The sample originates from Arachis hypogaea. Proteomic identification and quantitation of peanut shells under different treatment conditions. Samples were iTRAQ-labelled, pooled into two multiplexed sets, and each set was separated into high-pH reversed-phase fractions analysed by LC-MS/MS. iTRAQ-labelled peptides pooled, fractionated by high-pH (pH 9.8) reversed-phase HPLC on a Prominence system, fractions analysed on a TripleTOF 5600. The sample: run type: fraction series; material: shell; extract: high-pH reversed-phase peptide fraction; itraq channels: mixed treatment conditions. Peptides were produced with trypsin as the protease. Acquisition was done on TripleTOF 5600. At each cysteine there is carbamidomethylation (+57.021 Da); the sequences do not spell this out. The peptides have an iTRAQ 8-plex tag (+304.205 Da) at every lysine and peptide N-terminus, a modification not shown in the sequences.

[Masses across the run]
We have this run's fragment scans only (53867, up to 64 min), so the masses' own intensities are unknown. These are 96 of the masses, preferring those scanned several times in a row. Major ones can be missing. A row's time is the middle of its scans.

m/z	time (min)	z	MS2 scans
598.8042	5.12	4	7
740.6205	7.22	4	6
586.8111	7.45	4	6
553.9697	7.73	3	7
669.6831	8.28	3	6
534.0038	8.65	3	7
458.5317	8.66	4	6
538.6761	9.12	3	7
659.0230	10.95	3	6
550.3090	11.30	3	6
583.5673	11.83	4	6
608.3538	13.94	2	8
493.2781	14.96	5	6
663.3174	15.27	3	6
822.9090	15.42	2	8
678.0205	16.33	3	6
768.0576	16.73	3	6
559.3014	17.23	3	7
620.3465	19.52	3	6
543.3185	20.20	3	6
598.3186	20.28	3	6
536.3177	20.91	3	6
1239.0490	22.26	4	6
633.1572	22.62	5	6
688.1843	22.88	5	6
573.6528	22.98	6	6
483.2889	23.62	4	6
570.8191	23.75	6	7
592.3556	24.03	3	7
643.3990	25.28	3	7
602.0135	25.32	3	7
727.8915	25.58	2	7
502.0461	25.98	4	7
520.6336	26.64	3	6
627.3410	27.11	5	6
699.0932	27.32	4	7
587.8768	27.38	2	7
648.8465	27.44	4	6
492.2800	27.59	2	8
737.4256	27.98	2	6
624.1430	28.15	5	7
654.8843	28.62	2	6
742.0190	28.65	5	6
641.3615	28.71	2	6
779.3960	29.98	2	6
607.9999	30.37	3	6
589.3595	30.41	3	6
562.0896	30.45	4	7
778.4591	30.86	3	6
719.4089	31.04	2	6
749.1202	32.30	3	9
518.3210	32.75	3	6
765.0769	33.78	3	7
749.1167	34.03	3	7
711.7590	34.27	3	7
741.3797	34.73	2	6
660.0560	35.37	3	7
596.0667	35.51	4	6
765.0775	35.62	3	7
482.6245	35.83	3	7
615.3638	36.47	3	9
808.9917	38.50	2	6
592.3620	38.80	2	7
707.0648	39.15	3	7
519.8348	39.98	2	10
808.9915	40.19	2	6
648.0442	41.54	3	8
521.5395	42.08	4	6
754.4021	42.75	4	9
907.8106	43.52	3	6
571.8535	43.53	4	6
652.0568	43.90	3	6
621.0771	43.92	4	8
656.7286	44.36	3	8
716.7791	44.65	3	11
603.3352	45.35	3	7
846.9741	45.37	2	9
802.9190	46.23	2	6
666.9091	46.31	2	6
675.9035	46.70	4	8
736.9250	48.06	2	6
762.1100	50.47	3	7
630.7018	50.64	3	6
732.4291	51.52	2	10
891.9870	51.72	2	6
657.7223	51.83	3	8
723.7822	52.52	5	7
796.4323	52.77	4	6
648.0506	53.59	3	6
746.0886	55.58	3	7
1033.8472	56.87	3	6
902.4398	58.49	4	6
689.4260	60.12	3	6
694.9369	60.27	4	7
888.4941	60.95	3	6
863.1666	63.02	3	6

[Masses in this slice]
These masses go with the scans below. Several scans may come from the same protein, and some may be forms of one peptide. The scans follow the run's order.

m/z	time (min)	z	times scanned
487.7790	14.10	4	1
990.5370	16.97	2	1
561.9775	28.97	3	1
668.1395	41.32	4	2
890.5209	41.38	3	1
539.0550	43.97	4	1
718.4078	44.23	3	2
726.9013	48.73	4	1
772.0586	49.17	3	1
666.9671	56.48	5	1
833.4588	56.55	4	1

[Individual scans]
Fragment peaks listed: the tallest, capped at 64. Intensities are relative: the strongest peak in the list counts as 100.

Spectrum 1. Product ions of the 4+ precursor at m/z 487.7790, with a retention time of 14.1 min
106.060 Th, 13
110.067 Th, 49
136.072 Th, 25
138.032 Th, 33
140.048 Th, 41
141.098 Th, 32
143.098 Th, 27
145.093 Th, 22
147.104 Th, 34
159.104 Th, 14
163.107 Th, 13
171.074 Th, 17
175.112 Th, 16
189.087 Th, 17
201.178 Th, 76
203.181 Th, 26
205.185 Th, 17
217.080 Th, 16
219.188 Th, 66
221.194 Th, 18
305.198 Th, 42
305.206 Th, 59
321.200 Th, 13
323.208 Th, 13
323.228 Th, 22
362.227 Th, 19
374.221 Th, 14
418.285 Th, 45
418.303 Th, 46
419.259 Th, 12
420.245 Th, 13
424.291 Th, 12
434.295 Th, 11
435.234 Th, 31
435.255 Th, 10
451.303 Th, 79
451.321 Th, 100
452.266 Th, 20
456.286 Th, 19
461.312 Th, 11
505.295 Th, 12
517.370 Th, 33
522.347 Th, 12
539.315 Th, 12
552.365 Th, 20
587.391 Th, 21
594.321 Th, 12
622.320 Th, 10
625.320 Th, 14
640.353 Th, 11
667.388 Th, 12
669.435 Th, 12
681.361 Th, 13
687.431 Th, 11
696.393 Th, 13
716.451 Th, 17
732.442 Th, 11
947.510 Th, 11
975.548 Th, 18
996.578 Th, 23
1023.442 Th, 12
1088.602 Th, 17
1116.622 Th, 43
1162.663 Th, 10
Suggested sequence: IPEMVTCPPAPK
Est. probability: 0.35
Not ruled out: another sequence or form - 0.65
Protein: Cyclin-dependent protein kinase inhibitor (Ahy_A09g042692, A0A445BGJ0), if the peptide is right
Ion assignments:
b1	418.303
y1-17	434.295
y1	451.321
y4	716.451
b6	975.548

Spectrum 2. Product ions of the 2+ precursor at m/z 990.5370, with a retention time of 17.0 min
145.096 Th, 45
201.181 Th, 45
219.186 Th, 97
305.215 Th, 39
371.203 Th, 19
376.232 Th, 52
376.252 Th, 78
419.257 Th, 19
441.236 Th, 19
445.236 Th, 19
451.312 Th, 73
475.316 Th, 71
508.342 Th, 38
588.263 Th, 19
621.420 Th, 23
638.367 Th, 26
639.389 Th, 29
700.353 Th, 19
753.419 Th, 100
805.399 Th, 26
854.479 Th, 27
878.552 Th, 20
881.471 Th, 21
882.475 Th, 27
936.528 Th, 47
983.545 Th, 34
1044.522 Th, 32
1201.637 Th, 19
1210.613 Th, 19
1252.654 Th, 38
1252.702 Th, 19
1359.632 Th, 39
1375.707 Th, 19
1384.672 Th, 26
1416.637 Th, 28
Suggested sequence: AVYDQYGEEGLK
Est. probability: 0.99
Not ruled out: none
Protein: J domain-containing protein (Ahy_A02g006731, A0A445EB96)
Ion assignments:
b1	376.252
y1	451.312
b2	475.316
y3	621.420
b4	753.419
b5	881.471
y6	936.528
b6	1044.522
y8-17	1210.613
b9	1359.632
b10	1416.637

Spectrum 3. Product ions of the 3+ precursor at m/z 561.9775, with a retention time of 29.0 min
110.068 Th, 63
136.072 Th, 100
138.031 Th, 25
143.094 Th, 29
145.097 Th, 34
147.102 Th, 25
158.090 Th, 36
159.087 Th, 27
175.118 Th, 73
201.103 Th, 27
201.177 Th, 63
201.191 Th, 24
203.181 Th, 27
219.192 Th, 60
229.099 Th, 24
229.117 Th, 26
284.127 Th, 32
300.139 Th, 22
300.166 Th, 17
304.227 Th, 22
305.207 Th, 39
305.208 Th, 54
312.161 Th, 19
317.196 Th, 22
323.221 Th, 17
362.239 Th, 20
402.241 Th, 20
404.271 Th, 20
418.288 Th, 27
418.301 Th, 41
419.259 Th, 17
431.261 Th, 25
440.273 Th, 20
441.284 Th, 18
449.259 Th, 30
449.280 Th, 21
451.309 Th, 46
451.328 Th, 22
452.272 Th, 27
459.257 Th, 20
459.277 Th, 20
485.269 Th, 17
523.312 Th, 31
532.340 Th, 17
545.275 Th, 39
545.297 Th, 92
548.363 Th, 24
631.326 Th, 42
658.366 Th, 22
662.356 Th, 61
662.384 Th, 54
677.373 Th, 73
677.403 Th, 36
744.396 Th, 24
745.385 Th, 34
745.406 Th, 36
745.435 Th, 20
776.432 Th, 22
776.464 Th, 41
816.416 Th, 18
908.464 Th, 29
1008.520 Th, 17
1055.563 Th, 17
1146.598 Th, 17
Suggested sequence: GSLDVYSIPMAAR
Est. probability: 0.99
Not ruled out: none
Protein: Protein misato (Ahy_A07g031566, A0A445C4C6)
Ion assignments:
imm Y	136.072
y1-17	158.090
y1	175.118
y3-17	300.166
tag ion	305.208
y3	317.196
b1	362.239
b2-18	431.261
b2	449.259
y5	545.275
y6	658.366
b4	677.373
y7	745.406
b5	776.432
y8	908.464
b7-18	1008.520

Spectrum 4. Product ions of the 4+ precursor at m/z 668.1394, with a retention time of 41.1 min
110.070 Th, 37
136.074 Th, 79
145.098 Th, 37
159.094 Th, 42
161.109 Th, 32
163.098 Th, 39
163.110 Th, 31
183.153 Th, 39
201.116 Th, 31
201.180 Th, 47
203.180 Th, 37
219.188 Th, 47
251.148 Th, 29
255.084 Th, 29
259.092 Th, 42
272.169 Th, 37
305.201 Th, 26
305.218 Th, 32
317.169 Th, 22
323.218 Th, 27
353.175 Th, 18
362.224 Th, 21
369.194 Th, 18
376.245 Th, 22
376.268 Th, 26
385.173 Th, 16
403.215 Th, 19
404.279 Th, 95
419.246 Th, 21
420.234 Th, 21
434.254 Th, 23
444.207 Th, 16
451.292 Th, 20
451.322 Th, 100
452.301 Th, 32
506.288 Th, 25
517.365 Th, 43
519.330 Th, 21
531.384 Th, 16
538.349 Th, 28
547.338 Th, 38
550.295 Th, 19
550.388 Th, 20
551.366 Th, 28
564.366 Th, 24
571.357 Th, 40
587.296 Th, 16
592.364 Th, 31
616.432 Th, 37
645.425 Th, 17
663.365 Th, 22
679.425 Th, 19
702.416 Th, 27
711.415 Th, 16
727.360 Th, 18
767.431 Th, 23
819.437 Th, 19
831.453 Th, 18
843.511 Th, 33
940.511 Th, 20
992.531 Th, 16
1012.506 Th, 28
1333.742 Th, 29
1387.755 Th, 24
Suggested sequence: SISVPINSIISPSYEEVVK
Est. probability: 0.60
Not ruled out: another sequence or form - 0.40
Protein: J domain-containing protein (Ahy_A02g006731, A0A445EB96), if the peptide is right
Ion assignments:
imm Y	136.074
y1	451.322
y2	550.388
a3	564.366
b3	592.364
y12-17^2+	819.437

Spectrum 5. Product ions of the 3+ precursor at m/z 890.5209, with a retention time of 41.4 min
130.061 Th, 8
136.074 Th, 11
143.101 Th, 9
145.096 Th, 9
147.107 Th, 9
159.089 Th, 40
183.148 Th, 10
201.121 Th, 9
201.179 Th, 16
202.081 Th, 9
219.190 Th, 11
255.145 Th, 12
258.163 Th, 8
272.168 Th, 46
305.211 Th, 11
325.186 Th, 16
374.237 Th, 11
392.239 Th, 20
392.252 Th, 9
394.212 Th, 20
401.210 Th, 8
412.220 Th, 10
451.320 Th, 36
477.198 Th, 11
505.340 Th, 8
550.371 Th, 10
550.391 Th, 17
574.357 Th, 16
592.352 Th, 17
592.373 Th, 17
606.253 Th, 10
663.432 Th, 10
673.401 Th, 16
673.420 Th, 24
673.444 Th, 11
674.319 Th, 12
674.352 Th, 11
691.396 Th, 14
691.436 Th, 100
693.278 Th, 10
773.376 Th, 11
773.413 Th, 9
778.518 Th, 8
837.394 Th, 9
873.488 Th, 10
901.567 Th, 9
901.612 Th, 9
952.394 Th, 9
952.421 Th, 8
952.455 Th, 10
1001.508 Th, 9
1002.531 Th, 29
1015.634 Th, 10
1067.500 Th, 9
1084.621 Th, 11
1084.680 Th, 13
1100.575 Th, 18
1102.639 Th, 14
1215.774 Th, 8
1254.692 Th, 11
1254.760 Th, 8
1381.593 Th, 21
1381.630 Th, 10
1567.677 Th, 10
Suggested sequence: SISVPINSIISPSYEEVVK
Est. probability: 0.90
Not ruled out: none
Protein: J domain-containing protein (Ahy_A02g006731, A0A445EB96)
Ion assignments:
imm Y	136.074
tag ion	305.211
int PIN	325.186
b1	392.239
int PINS	412.220
y1	451.320
int PSYE	477.198
y2	550.391
b3-18	574.357
b3	592.352
a4	663.432
b4-18	673.420
b4	691.436
b6	901.567
b8-18	1084.621
b8	1102.639
y8	1254.692

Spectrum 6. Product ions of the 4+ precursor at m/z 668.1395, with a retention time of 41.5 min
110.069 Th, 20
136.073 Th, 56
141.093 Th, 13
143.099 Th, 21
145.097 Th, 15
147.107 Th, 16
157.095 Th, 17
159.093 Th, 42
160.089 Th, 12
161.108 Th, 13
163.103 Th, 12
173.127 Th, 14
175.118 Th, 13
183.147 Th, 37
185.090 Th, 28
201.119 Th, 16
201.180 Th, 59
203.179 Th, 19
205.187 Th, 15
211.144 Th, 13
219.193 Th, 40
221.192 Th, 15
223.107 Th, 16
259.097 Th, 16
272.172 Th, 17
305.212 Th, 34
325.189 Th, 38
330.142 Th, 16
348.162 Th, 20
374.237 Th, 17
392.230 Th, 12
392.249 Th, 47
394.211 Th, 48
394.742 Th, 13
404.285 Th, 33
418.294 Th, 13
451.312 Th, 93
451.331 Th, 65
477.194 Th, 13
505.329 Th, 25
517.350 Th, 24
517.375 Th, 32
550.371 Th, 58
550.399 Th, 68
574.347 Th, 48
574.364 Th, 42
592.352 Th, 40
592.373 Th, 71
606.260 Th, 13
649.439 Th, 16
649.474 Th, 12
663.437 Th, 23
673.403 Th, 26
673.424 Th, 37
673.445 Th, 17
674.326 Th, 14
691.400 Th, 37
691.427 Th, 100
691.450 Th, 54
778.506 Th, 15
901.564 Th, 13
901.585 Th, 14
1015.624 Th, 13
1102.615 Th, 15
The same neutral mass as scan 5, in a different charge state and at about the same time. Shared peaks include scan 5's b1, b3, b4, b6 and y1.
Suggested sequence: SISVPINSIISPSYEEVVK
Est. probability: 0.90
Not ruled out: none
Protein: J domain-containing protein (Ahy_A02g006731, A0A445EB96)
Ion assignments:
imm Y	136.073
tag ion	305.212
int PIN	325.189
b1	392.249
y1	451.312
b2	505.329
b3-18	574.347
b3	592.352
a4	663.437
b4-18	673.424
b4	691.427
y4	778.506
b6	901.564
b7	1015.624

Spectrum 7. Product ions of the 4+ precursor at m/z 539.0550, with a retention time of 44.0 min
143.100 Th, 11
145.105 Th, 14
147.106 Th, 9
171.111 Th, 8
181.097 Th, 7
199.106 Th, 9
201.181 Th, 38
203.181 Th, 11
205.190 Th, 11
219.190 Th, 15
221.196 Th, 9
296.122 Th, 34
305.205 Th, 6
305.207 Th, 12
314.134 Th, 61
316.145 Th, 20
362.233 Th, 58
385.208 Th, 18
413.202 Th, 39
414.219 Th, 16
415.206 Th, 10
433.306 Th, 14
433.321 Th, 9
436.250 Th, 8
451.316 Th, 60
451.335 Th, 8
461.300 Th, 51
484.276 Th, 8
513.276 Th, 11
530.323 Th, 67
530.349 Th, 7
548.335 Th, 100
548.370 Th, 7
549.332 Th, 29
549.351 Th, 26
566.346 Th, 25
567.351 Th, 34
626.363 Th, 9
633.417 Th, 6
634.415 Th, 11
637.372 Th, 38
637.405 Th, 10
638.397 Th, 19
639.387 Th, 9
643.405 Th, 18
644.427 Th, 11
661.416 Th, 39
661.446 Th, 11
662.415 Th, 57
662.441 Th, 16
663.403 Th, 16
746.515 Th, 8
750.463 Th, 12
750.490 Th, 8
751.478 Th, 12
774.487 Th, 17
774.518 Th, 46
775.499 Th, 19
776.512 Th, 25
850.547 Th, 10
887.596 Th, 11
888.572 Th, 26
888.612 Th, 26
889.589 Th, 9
Suggested sequence: MLLMPVEPFEPNK
Est. probability: 0.90
Not ruled out: none
Protein: SUMO-activating enzyme subunit (Ahy_B08g089835, A0A444XYY5)
Ion assignments:
y1-18	433.306
b1	436.250
y1	451.316
y2-17	548.335
b2	549.332
a3	634.415
b3	662.415

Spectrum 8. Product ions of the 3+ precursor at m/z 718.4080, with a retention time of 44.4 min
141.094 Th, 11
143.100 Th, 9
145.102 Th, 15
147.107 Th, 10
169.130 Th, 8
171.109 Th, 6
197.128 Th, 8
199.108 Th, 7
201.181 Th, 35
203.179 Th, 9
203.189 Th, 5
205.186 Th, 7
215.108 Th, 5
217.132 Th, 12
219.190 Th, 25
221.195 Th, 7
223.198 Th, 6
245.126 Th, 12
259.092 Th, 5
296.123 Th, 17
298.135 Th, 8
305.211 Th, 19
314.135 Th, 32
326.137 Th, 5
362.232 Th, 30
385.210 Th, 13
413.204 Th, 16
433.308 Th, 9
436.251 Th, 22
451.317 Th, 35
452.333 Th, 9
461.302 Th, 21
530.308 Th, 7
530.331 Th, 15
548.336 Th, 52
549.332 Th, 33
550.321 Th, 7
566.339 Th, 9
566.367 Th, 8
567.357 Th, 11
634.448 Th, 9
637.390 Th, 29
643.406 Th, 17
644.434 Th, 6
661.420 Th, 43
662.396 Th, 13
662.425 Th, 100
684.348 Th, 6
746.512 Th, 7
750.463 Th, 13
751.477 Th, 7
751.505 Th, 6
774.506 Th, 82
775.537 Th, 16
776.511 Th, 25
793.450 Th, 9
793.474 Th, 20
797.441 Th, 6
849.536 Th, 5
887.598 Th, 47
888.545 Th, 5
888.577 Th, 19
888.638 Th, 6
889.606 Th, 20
Same neutral mass as scan 7, in a different charge state and at about the same time. The peaks in common include scan 7's b1, b2, b3 and y1.
Suggested sequence: MLLMPVEPFEPNK
Est. probability: 0.90
Not ruled out: none
Protein: SUMO-activating enzyme subunit (Ahy_B08g089835, A0A444XYY5)
Ion assignments:
tag ion	305.211
y1-18	433.308
b1	436.251
y1	451.317
y2-17	548.336
b2	549.332
b3	662.425
b4	793.450

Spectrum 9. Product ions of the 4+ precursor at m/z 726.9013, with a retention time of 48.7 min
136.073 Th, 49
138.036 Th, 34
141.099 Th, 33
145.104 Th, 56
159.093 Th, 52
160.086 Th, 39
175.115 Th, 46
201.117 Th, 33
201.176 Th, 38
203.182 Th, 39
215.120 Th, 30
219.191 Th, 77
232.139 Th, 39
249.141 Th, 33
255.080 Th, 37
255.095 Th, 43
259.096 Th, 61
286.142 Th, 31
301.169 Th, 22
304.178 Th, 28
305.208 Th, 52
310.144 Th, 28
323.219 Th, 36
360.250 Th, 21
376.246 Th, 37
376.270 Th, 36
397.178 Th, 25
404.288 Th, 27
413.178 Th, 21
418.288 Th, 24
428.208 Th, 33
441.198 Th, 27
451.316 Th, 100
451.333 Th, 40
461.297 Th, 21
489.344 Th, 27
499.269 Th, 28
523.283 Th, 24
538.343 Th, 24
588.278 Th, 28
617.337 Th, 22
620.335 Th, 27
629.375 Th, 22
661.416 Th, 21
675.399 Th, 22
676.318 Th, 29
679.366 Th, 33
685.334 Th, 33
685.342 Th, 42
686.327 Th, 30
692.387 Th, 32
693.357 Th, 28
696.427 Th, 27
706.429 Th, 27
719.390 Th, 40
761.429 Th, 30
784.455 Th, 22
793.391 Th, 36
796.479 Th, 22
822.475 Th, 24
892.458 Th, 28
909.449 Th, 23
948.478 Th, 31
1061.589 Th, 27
Suggested sequence: VGETLMHLPCAHKFHSK
Est. probability: 0.45
Not ruled out: another sequence or form - 0.55
Protein: RING-type domain-containing protein (Ahy_A03g013076, A0A445DUN4), if the peptide is right
Ion assignments:
b1	404.288
y1	451.316
b2	461.297
y2	538.343
y3	675.399
y6^2+	696.427
y4	822.475

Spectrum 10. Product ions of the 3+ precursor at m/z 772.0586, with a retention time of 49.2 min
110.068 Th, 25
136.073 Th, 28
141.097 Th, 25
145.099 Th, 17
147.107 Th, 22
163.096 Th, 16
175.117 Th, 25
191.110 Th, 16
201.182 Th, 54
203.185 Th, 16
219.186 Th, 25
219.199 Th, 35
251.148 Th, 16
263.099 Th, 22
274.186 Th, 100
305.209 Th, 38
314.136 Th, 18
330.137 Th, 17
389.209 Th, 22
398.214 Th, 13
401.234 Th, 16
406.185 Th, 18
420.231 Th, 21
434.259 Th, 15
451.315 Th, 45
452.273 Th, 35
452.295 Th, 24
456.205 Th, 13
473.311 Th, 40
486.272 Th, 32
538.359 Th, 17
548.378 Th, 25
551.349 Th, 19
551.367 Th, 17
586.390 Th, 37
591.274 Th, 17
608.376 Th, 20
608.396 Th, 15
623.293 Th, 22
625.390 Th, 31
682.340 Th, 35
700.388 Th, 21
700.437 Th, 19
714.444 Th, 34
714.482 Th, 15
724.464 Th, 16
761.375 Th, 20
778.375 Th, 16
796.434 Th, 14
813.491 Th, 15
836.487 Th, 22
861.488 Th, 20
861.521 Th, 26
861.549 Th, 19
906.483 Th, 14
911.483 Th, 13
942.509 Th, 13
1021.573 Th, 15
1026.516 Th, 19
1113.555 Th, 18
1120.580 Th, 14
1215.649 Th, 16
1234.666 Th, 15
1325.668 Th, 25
Suggested sequence: no confident match

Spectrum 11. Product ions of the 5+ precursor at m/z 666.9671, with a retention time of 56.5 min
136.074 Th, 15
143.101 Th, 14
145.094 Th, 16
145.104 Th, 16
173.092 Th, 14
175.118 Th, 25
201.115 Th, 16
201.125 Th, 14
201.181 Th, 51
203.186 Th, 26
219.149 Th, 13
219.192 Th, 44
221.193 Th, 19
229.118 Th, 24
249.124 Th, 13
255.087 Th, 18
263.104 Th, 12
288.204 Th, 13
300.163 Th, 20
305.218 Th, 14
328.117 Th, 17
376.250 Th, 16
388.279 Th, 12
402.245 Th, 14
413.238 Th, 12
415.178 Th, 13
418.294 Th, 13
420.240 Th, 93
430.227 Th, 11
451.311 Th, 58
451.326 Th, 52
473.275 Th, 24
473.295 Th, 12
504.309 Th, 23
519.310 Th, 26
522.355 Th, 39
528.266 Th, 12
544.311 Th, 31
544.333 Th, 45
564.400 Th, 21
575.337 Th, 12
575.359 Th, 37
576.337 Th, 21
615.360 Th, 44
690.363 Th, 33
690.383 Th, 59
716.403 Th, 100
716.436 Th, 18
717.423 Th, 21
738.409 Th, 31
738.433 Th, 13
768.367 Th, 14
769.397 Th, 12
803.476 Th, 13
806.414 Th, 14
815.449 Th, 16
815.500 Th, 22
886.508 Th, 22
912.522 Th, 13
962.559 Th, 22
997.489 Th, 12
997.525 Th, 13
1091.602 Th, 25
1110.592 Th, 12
Suggested sequence: DVGNLTFDKDDQLAVEFVTAAANIR
Est. probability: 0.99
Not ruled out: none
Protein: SUMO-activating enzyme subunit (Ahy_B08g089835, A0A444XYY5)
Ion assignments:
y1	175.118
y2	288.204
y3	402.245
int LAVE	413.238
b1	420.240
y4	473.275
b2	519.310
y5	544.311
b3	576.337
y6	615.360
b4	690.363
y7	716.403
b6-18	886.508
y9	962.559
y10	1091.602

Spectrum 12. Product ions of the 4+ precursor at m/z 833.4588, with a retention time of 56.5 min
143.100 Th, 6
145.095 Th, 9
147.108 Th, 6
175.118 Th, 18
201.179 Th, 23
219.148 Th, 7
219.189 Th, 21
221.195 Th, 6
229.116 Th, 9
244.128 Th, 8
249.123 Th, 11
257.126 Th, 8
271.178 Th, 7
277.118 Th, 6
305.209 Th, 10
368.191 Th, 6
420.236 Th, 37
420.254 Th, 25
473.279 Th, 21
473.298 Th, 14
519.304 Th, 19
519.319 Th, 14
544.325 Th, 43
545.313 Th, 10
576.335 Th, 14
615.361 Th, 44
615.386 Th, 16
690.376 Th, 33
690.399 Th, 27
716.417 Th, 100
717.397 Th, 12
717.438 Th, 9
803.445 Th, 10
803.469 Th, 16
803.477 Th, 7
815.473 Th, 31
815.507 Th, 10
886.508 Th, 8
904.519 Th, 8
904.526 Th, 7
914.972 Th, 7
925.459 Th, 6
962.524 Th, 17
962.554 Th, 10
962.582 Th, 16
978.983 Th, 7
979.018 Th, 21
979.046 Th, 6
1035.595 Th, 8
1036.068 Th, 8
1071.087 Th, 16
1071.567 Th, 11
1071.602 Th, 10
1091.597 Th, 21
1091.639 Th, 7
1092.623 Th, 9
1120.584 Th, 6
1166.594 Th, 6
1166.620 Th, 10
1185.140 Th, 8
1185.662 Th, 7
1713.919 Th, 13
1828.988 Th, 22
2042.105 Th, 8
The same neutral mass as scan 11, at another charge and at about the same time. The peaks in common include scan 11's b3, b4, y1, y4, y6, y7, y9 and y10.
Suggested sequence: DVGNLTFDKDDQLAVEFVTAAANIR
Est. probability: 0.99
Not ruled out: none
Protein: SUMO-activating enzyme subunit (Ahy_B08g089835, A0A444XYY5)
Ion assignments:
y1	175.118
int TAA	244.128
int TF	249.123
int AAN	257.126
y2-17	271.178
int EF	277.118
b1	420.236
y4	473.279
b2	519.304
y5	544.325
b3	576.335
y6	615.361
b4	690.376
y7	716.417
b5	803.445
y8	815.473
b6-18	886.508
b6	904.519
b11^2+	914.972
y9	962.554
b12^2+	979.018
b14^2+	1071.087
y10	1091.597
b15^2+	1120.584
b8	1166.594
b16^2+	1185.140
b10	1713.919
b11	1828.988

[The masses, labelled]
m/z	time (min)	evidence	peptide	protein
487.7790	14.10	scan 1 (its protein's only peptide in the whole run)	IPEMVTCPPAPK (only a guess)	Cyclin-dependent protein kinase inhibitor (A0A445BGJ0), if the peptide is right (rests on one peptide)
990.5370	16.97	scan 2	AVYDQYGEEGLK	J domain-containing protein (A0A445EB96)
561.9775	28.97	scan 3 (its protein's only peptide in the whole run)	GSLDVYSIPMAAR	Protein misato (A0A445C4C6) (rests on one peptide)
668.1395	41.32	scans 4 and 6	SISVPINSIISPSYEEVVK	J domain-containing protein (A0A445EB96)
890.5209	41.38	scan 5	SISVPINSIISPSYEEVVK	J domain-containing protein (A0A445EB96)
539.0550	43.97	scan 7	MLLMPVEPFEPNK	SUMO-activating enzyme subunit (A0A444XYY5)
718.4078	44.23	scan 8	MLLMPVEPFEPNK	SUMO-activating enzyme subunit (A0A444XYY5)
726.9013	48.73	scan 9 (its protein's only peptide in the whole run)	VGETLMHLPCAHKFHSK (only a guess)	RING-type domain-containing protein (A0A445DUN4), if the peptide is right (rests on one peptide)
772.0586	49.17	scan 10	unknown	-
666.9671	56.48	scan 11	DVGNLTFDKDDQLAVEFVTAAANIR	SUMO-activating enzyme subunit (A0A444XYY5)
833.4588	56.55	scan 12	DVGNLTFDKDDQLAVEFVTAAANIR	SUMO-activating enzyme subunit (A0A444XYY5)

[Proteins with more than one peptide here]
- Scans 2, 5 and 6: 2 peptides of J domain-containing protein (Ahy_A02g006731, A0A445EB96). These scans cover residues 64-75 and 278-296 of its 339 residues. Scan 4 may belong here too.
- Scans 7, 8, 11 and 12: 2 peptides of SUMO-activating enzyme subunit (Ahy_B08g089835, A0A444XYY5). These scans cover residues 371-395 and 516-528 of its 733 residues.